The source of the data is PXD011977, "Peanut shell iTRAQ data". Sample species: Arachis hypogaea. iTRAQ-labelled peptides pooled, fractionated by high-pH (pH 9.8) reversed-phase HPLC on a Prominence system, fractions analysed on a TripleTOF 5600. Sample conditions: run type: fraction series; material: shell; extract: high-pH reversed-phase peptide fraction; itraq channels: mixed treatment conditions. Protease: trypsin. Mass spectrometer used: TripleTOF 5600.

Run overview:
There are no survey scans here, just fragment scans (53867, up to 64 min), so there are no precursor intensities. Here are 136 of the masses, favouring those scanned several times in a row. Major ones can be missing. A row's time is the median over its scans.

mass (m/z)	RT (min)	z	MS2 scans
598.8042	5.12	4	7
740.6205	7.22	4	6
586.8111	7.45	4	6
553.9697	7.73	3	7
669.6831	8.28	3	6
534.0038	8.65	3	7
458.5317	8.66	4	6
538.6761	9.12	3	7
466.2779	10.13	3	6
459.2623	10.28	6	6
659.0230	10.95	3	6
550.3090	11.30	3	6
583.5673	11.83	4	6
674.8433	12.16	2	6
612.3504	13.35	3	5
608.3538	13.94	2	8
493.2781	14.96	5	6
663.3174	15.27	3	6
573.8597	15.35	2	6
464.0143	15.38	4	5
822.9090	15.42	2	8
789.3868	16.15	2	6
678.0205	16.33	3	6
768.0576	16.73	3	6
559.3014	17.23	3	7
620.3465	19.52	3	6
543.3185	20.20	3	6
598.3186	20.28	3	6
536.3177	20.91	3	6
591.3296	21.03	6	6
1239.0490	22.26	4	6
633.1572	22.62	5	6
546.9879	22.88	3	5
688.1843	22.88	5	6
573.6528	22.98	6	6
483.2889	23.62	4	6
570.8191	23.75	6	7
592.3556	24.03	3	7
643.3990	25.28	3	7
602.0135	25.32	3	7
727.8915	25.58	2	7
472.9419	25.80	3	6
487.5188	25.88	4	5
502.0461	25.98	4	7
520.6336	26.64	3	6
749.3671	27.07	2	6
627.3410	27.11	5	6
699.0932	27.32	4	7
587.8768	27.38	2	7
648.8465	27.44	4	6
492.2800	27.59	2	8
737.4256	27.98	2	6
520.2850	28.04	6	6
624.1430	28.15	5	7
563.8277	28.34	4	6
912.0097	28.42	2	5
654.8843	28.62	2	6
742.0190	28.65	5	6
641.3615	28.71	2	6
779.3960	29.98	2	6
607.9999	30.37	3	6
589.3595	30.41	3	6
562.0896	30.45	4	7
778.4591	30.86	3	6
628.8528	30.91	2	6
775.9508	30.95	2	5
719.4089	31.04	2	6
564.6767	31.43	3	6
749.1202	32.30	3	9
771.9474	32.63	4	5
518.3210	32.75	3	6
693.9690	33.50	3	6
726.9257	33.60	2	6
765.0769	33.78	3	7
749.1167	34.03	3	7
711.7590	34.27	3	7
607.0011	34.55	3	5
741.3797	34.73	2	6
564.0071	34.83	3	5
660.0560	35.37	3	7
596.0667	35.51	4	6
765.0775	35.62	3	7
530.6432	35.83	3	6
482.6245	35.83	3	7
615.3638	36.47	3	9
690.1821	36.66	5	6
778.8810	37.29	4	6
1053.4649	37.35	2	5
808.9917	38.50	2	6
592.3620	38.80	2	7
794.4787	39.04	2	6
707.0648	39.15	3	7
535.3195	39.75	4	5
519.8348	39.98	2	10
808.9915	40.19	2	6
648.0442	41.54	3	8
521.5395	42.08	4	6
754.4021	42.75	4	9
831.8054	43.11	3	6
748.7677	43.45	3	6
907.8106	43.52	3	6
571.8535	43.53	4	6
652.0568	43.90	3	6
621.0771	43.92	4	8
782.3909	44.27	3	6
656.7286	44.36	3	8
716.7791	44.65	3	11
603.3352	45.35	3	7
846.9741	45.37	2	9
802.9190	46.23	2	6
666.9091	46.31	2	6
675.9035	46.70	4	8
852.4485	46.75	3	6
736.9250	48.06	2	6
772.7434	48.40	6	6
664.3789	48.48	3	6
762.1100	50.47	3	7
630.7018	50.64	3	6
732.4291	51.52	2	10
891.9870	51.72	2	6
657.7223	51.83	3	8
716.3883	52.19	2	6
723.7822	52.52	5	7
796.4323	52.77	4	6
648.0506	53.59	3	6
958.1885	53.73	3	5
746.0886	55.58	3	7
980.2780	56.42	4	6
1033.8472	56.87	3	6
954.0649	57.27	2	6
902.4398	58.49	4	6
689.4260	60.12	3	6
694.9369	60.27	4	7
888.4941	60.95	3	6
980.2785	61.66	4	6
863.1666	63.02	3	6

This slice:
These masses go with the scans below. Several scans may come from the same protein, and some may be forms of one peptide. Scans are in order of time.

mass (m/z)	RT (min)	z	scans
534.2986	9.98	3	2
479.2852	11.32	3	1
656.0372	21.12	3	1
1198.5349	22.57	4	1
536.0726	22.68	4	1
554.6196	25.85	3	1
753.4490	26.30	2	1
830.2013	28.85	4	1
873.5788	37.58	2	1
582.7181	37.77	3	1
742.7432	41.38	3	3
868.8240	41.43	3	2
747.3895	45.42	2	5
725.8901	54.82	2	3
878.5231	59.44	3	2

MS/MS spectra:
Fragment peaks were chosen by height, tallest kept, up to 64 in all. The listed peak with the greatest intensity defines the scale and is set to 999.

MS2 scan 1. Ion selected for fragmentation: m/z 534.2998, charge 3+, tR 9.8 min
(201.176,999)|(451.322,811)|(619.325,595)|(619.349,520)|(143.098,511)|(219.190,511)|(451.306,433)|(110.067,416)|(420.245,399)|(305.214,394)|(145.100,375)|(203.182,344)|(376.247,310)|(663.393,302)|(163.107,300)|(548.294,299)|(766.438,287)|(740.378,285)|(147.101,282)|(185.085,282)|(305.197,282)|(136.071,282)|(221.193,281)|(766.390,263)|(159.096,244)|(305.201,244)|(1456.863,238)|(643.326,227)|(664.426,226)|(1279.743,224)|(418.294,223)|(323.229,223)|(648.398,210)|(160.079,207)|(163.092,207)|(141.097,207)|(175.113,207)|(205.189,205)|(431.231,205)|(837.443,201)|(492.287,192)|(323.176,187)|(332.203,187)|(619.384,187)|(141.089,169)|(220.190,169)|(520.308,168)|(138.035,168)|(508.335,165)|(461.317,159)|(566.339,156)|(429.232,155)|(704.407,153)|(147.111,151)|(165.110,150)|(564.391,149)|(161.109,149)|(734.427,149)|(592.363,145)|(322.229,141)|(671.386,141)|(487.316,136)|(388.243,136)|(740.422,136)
Peak assignments:
451.32,y1
619.33,b3
420.25,b1
663.39,y3
548.29,b2
766.39,b4
837.44,b5
332.20,y3++
520.31,a2
566.34,y2
Top hit: (+304.21)-DQAFATPDK(+304.21) - very high

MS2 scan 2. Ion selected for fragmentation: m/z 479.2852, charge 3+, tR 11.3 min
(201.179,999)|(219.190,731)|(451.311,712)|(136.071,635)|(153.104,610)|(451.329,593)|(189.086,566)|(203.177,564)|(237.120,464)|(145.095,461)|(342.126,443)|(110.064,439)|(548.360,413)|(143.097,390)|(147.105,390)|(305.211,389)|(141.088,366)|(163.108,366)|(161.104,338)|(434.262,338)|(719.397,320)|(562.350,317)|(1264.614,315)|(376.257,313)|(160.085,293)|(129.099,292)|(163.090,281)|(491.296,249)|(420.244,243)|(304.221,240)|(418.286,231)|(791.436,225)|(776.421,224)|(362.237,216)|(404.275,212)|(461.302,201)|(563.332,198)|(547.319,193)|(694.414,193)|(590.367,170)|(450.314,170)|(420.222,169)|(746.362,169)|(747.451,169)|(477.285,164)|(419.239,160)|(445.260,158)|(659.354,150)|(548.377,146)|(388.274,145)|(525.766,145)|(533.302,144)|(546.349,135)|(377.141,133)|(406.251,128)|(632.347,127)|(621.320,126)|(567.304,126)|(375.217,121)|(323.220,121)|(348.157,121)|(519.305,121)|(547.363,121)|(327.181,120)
Peak assignments: no assignments
Top hit: unidentified

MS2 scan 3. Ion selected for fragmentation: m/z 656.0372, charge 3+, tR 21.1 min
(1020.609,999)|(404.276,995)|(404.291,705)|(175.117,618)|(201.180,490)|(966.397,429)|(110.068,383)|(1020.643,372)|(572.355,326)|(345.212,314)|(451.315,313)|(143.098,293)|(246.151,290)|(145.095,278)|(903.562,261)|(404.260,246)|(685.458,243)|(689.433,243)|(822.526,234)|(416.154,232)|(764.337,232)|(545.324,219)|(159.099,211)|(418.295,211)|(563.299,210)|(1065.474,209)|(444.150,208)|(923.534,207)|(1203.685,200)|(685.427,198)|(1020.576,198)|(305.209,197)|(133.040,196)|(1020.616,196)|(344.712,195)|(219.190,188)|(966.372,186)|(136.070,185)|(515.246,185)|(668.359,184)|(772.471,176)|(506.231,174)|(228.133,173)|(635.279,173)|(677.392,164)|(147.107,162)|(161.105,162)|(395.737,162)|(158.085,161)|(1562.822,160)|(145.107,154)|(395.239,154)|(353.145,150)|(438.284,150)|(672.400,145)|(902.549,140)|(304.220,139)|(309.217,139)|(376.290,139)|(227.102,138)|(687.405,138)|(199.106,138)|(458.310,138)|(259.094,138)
Peak assignments:
1020.61,y9
404.28,b1
175.12,y1
572.36,y5
246.15,y2
444.15,int PEGC(+57.02)
923.53,y8
685.43,y6
305.21,whole tag
1562.82,y14
376.29,a1
687.41,b4
458.31,y4
Top hit: (+304.21)-VPEGC(+57.02)VPTHLNLVAR - very high

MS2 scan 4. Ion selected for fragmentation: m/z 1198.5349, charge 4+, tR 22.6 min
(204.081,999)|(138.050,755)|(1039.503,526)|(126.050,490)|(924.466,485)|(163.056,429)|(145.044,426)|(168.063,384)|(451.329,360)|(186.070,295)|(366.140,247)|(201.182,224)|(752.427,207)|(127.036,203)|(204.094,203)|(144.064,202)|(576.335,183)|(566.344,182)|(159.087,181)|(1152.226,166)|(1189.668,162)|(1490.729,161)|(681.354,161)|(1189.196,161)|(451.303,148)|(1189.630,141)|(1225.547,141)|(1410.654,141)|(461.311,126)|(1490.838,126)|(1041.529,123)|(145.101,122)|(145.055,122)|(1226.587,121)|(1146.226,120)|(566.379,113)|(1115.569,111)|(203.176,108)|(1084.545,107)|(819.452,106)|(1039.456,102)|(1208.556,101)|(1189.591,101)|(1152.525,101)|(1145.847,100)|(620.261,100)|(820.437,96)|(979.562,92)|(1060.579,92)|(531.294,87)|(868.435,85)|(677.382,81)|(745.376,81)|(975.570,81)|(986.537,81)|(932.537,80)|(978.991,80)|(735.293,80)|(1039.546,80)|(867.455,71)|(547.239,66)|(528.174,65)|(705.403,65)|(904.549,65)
Peak assignments: no assignments
Top hit: unidentified

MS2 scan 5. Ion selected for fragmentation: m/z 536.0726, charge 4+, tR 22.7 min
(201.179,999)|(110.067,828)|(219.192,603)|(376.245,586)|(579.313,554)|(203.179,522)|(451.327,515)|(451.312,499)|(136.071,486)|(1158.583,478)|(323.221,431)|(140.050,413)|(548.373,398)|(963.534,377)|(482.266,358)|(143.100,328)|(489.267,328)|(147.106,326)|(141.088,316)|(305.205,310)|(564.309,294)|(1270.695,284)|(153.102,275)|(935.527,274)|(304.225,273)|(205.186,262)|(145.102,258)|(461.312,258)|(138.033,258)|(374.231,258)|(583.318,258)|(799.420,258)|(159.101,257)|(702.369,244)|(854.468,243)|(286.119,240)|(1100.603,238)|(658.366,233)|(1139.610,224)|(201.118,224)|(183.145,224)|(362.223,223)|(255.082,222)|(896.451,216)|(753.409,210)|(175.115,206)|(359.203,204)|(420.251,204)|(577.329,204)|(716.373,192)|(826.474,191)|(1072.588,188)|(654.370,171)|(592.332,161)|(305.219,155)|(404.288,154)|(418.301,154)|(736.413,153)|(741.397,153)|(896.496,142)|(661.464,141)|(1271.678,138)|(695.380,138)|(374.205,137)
Peak assignments:
579.31,b7++
451.31,y1
548.37,y2
963.53,b5
482.27,b5++
1270.70,b8
935.53,a5
461.31,b1
1100.60,b6
1139.61,b7-H2O
1072.59,a6
661.46,y3
Top hit: (+304.21)-REPFEHGLLPIPK(+304.21) - very high

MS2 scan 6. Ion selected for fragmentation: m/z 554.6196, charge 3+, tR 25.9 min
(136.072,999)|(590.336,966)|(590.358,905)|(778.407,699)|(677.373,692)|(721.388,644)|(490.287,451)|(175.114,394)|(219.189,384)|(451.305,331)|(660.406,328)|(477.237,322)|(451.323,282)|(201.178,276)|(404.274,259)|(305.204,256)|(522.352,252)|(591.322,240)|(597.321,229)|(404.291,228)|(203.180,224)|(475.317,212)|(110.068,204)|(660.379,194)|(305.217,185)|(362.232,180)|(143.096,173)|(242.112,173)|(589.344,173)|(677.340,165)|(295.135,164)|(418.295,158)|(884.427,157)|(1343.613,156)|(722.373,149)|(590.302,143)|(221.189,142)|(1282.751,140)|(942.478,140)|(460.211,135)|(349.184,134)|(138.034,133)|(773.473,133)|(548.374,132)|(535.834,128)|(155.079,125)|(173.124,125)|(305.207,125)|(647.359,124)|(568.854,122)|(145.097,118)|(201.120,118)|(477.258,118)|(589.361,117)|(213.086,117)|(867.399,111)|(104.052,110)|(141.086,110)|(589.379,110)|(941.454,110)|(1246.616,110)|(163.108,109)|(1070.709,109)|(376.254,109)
Peak assignments:
136.07,Imm-Y
590.34,b3
778.41,y7
721.39,b4
477.24,y4
404.27,b1
475.32,b2
884.43,b5
460.21,y4-NH3
349.18,y3
104.05,Imm-M
941.45,y8
Top hit: (+304.21)-VADMYTSLQSSR - very high

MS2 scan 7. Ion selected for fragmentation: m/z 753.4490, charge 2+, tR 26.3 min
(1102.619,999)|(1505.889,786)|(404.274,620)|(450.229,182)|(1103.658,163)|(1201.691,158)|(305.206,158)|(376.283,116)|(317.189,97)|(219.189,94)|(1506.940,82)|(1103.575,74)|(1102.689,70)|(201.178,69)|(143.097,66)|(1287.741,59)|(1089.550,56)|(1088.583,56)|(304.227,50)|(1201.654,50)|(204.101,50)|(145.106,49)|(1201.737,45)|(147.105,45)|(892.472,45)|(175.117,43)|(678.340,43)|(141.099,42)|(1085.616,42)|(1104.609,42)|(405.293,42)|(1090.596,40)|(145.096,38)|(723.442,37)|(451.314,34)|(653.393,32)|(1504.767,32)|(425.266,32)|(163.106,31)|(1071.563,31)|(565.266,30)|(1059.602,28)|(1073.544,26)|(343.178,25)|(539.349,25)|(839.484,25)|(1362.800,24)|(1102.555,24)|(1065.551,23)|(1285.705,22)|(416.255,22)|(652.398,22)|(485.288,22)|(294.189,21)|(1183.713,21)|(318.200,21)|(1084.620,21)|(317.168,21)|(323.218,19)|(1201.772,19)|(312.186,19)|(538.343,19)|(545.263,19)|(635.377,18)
Peak assignments:
1102.62,y10
1505.89,prec
404.27,b1
450.23,y4
376.28,a1
892.47,y8
175.12,y1
678.34,y6
565.27,y5
1084.62,y10-H2O
Top hit: (+304.21)-VPITIIDTSSR - very high

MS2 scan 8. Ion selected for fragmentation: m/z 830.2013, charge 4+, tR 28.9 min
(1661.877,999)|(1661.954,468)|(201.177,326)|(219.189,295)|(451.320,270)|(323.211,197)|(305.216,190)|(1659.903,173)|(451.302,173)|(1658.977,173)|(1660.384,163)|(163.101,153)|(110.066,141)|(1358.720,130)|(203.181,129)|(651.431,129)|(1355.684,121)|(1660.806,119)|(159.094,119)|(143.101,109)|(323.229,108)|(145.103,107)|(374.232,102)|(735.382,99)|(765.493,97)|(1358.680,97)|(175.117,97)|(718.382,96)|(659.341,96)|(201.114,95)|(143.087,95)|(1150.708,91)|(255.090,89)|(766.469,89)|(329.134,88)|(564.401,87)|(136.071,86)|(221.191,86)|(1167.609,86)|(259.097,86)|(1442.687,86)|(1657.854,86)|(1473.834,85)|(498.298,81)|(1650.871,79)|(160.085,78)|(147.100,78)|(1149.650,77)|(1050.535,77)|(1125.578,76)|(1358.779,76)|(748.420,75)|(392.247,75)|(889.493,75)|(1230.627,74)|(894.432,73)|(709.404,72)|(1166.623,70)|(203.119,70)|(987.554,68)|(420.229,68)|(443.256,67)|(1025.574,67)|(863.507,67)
Peak assignments:
451.32,y1
651.43,y3
564.40,y2
443.26,y5-H2O++
Top hit: (+304.21)-EK(+304.21)NHNFFYELELELDHSIK(+304.21) - low

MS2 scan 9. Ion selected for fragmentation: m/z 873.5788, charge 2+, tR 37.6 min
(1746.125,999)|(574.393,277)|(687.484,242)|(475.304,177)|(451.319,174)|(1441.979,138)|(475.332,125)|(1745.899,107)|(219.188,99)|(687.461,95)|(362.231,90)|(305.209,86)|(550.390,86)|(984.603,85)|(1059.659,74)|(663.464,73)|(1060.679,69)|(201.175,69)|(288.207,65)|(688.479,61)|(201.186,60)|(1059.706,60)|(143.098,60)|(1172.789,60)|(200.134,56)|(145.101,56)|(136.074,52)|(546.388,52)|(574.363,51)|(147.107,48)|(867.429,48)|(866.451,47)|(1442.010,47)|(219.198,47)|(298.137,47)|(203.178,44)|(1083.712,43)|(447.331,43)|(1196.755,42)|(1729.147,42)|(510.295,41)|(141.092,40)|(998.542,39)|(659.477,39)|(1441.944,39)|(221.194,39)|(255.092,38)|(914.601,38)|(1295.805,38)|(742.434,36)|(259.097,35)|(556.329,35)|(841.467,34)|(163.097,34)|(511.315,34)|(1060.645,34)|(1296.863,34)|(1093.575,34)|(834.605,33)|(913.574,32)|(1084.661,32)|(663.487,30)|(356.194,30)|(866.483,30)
Peak assignments:
1746.13,prec
574.39,b3
451.32,y1
687.46,b4
362.23,b1
550.39,y2
984.60,b7
1059.66,y7
663.46,y3
546.39,a3
298.14,int PEA
447.33,a2
1196.76,b9
510.30,int PEAVL
659.48,a4
1295.81,b10
913.57,b6
Top hit: (+304.21)-GLVLPEAVLVK(+304.21) - very high

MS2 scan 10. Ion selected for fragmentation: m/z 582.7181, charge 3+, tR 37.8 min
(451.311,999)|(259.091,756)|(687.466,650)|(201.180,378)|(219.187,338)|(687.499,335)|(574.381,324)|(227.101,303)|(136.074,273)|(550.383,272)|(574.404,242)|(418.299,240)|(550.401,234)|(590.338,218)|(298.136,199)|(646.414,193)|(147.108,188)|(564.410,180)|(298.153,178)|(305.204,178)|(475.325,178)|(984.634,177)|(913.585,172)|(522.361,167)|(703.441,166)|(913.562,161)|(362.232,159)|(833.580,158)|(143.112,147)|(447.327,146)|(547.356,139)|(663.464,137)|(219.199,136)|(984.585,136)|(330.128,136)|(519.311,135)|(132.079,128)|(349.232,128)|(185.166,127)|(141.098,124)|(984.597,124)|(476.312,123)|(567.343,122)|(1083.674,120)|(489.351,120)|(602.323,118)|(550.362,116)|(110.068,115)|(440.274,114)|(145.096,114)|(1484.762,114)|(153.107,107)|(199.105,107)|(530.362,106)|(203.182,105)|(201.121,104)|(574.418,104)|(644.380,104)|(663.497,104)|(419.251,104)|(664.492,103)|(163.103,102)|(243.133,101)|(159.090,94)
Same neutral mass as scan 9, in a different charge state and at about the same time. Shared peaks include that scan's b1, b3, b4, b6, b7, y1, y2 and y3.
Peak assignments:
451.31,y1
687.47,b4
574.38,b3
550.38,y2
298.14,int PEA
913.56,b6
362.23,b1
833.58,y5
447.33,a2
663.46,y3
984.60,b7
1083.67,b8
Top hit: (+304.21)-GLVLPEAVLVK(+304.21) - very high

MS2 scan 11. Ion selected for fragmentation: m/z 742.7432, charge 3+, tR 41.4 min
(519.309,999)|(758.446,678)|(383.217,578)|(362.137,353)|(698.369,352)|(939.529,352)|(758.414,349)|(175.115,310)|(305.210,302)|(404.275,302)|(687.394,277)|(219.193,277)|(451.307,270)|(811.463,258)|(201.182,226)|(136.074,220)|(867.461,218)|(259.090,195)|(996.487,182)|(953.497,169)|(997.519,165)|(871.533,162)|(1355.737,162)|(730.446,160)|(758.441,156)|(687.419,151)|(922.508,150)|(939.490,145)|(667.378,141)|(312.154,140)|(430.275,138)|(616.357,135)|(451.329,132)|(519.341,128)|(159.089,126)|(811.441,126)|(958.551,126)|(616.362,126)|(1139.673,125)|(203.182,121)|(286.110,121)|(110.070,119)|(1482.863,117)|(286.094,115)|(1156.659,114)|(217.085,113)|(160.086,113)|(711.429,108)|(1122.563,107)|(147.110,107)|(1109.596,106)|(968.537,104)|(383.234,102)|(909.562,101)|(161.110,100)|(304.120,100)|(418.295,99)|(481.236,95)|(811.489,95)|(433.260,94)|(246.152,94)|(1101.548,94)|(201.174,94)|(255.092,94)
Peak assignments:
519.31,b2
383.22,y3
698.37,y6
404.28,b1
687.39,b4
871.53,b6
758.44,b5
939.49,y8
811.44,y7
958.55,b7
616.36,b3
110.07,Imm-H
246.15,y2
Top hit: (+304.21)-VDPAAISESLQISLDHAR - very high

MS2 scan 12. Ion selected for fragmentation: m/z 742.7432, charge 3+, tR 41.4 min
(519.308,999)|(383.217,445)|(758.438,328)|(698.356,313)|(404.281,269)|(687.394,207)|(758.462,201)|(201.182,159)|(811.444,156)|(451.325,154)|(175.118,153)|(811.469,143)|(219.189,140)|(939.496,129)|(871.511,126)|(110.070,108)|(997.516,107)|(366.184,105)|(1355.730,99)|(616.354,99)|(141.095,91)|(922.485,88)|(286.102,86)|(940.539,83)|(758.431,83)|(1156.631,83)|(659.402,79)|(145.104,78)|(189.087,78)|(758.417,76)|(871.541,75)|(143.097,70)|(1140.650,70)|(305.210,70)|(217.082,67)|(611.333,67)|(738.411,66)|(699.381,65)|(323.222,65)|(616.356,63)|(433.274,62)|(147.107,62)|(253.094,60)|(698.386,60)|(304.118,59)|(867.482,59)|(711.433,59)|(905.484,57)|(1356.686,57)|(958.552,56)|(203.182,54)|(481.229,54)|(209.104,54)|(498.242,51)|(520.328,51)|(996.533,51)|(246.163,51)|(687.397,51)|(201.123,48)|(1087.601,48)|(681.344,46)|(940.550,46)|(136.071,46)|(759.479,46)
Same precursor as scan 11 and at about the same time. Shared peaks include that scan's b3, b4, b5, b7, y3, y6, y7 and y8.
Peak assignments:
519.31,b2
383.22,y3
758.44,b5
698.36,y6
404.28,b1
811.44,y7
175.12,y1
939.50,y8
871.51,b6
110.07,Imm-H
366.18,y3-NH3
922.49,y8-NH3
940.54,b7-H2O
1156.63,b9-H2O
659.40,a4
189.09,int SE-CO
305.21,whole tag
217.08,int SE
611.33,y5
616.36,b3
253.09,int DH
958.55,b7
209.10,int HA
498.24,y4
687.40,b4
201.12,int IS
1087.60,b8
681.34,y6-NH3
Top hit: (+304.21)-VDPAAISESLQISLDHAR - very high

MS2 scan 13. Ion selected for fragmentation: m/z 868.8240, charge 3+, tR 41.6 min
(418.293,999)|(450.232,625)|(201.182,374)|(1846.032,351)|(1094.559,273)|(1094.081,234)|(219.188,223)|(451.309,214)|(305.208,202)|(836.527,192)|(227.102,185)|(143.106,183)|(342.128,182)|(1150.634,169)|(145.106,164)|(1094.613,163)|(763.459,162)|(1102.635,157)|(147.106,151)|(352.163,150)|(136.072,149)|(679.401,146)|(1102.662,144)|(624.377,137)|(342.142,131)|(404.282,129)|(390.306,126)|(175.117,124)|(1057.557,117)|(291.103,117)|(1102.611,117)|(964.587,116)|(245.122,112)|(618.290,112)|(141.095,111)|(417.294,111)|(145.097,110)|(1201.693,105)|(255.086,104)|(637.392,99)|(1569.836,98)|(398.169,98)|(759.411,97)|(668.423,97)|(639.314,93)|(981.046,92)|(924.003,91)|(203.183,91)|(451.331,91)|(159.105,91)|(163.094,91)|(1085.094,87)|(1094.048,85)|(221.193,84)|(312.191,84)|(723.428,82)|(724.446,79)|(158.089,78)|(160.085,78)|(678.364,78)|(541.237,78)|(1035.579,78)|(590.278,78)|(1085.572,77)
Relative to scan 7, the neutral mass is about 1098.57 Da heavier. Shared peaks include scan 7's y1, y4 and y10.
Peak assignments:
418.29,b1
450.23,y4
1846.03,y16
1094.08,y19++
342.13,int PED
679.40,y12++
390.31,a1
175.12,y1
1102.61,y10
245.12,y2-NH3
1201.69,y11
1569.84,y14
759.41,b4
312.19,int PIT
1035.58,b6
1085.57,y10-NH3
Top hit: (+304.21)-LPEDLYPDRVPITIIDTSSR - high

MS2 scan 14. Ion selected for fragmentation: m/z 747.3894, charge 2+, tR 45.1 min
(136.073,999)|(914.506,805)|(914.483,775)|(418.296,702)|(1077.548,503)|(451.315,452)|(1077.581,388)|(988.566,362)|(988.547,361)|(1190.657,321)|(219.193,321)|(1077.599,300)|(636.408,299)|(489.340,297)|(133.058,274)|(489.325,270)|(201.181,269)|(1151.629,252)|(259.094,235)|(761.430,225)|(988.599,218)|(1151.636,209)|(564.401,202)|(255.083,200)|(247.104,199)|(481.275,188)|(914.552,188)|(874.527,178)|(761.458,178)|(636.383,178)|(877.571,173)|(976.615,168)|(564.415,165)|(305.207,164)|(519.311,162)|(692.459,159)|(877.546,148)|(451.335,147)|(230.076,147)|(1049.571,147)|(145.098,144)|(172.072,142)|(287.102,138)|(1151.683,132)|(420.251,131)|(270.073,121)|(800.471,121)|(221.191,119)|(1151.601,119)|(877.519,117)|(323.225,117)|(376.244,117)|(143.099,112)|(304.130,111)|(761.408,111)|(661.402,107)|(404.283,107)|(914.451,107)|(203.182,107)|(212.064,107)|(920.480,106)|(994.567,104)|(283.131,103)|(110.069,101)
Peak assignments:
136.07,Imm-Y
914.48,b5
418.30,b1
1077.55,b6
1190.66,b7
636.41,b3
489.34,b2
247.10,y2
230.08,y2-NH3
1049.57,a6
287.10,y3-NH3
304.13,y3
Top hit: (+304.21)-LAFYDYIGNN - very high

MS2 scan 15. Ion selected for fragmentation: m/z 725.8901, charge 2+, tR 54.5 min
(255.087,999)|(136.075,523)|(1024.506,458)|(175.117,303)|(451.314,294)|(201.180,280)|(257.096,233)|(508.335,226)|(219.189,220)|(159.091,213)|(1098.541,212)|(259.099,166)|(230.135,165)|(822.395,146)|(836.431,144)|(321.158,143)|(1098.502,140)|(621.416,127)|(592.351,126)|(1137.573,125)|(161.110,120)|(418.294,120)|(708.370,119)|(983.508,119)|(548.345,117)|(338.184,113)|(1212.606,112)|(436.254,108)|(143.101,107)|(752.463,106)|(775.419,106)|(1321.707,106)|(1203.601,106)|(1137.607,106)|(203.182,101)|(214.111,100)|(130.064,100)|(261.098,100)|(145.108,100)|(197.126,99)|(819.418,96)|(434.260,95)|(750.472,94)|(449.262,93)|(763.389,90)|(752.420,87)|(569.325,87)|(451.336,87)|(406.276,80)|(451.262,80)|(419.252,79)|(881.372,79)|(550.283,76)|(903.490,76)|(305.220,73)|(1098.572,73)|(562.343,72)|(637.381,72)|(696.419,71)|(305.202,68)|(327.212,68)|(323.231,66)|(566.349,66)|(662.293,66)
Peak assignments:
136.08,Imm-Y
175.12,y1
836.43,y6
321.16,y2-NH3
708.37,y5
983.51,y7
338.18,y2
451.26,y3
Top hit: (+304.21)-YFQQEIYR - high

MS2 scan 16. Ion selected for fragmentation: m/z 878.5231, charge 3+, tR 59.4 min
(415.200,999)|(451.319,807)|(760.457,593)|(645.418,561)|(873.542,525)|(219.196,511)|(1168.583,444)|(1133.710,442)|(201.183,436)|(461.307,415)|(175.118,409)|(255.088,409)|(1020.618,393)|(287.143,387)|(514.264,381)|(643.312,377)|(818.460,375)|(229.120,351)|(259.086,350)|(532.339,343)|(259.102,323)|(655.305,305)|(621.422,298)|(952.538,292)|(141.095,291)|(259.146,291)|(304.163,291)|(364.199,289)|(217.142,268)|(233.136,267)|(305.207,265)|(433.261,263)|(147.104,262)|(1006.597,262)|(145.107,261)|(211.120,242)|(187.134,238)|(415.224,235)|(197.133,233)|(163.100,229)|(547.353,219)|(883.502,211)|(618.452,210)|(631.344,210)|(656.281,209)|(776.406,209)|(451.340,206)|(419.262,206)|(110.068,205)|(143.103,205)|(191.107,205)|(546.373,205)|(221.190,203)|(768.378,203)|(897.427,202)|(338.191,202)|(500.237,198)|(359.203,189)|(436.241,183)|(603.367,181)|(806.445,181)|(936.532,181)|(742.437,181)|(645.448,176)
Peak assignments:
451.32,y1
760.46,b4
645.42,b3
873.54,b5
1133.71,b7
1020.62,b6
532.34,b2
1006.60,y7
419.26,b1
110.07,Imm-H
742.44,b4-H2O
Top hit: (+304.21)-NLIDLFIPFLHAGAENLK(+304.21) - high

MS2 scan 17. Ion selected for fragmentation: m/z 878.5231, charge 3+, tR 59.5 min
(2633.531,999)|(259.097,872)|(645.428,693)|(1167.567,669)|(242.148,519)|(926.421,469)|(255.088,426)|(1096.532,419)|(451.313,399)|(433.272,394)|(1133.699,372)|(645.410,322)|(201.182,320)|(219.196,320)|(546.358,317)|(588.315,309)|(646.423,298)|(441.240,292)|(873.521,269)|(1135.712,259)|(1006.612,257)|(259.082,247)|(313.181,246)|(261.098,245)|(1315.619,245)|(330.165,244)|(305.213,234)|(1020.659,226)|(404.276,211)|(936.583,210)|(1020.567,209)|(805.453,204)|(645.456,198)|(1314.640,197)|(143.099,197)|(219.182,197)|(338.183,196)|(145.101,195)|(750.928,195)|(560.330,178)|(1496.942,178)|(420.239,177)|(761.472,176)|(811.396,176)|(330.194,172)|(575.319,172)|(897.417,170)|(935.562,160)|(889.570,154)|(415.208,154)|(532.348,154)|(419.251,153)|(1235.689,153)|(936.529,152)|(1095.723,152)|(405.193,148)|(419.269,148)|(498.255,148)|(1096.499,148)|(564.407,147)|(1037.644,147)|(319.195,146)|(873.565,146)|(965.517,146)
The same precursor as scan 16 and at about the same time. The peaks in common include that scan's b1, b2, b3, b7 and y1.
Peak assignments:
2633.53,prec
645.43,b3
451.31,y1
1133.70,b7
873.52,b5
305.21,whole tag
750.93,y11++
935.56,y6
532.35,b2
419.25,b1
564.41,y2
Top hit: (+304.21)-NLIDLFIPFLHAGAENLK(+304.21) - high

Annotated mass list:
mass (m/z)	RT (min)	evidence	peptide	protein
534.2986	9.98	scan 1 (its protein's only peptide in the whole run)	(+304.21)-DQAFATPDK(+304.21)	Conserved oligomeric Golgi complex subunit 3 (A0A445EPF7) (rests on one peptide)
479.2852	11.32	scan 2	unlabelled	-
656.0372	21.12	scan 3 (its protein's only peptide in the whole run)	(+304.21)-VPEGC(+57.02)VPTHLNLVAR	Multiple inositol polyphosphate phosphatase 1 (A0A445B383) (rests on one peptide)
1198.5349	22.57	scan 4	unlabelled	-
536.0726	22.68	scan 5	(+304.21)-REPFEHGLLPIPK(+304.21)	TBCC domain-containing protein 1 (A0A445CL94)
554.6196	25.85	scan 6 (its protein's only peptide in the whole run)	(+304.21)-VADMYTSLQSSR	Isovaleryl-CoA dehydrogenase, mitochondrial (A0A445A9V4) (rests on one peptide)
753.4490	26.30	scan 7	(+304.21)-VPITIIDTSSR	Mitochondrial Rho GTPase (A0A6B9V6X6)
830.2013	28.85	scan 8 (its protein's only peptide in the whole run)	(+304.21)-EK(+304.21)NHNFFYELELELDHSIK(+304.21) (uncertain)	Protein FAR1-RELATED SEQUENCE (A0A445B9A2), if the peptide is right (rests on one peptide)
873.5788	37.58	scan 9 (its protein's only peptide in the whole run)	(+304.21)-GLVLPEAVLVK(+304.21)	60S ribosomal export protein NMD3 (A0A445DQ92) (rests on one peptide)
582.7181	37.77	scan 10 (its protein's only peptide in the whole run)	(+304.21)-GLVLPEAVLVK(+304.21)	60S ribosomal export protein NMD3 (A0A445DQ92) (rests on one peptide)
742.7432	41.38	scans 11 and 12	(+304.21)-VDPAAISESLQISLDHAR	TBCC domain-containing protein 1 (A0A445CL94)
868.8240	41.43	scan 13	(+304.21)-LPEDLYPDRVPITIIDTSSR	Mitochondrial Rho GTPase (A0A6B9V6X6)
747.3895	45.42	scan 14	(+304.21)-LAFYDYIGNN	psbB
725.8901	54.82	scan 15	(+304.21)-YFQQEIYR	psbB
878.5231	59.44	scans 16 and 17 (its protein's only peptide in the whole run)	(+304.21)-NLIDLFIPFLHAGAENLK(+304.21)	DNA-directed RNA polymerase (A0A444YNG3) (rests on one peptide)

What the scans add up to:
- Scans 5, 11 and 12: 2 peptides of TBCC domain-containing protein 1 (Ahy_A06g026663, A0A445CL94). These scans cover residues 22-34 and 60-77 of its 556 residues.
- Scans 7 and 13: 2 peptides of Mitochondrial Rho GTPase (DS421_19g652850, A0A6B9V6X6). These scans cover residues 54-73 of its 671 residues.
- Scans 14 and 15: 2 peptides of Photosystem II CP47 reaction center protein (psbB, A0A191UJ98). These scans cover residues 279-286 and 309-318 of its 508 residues.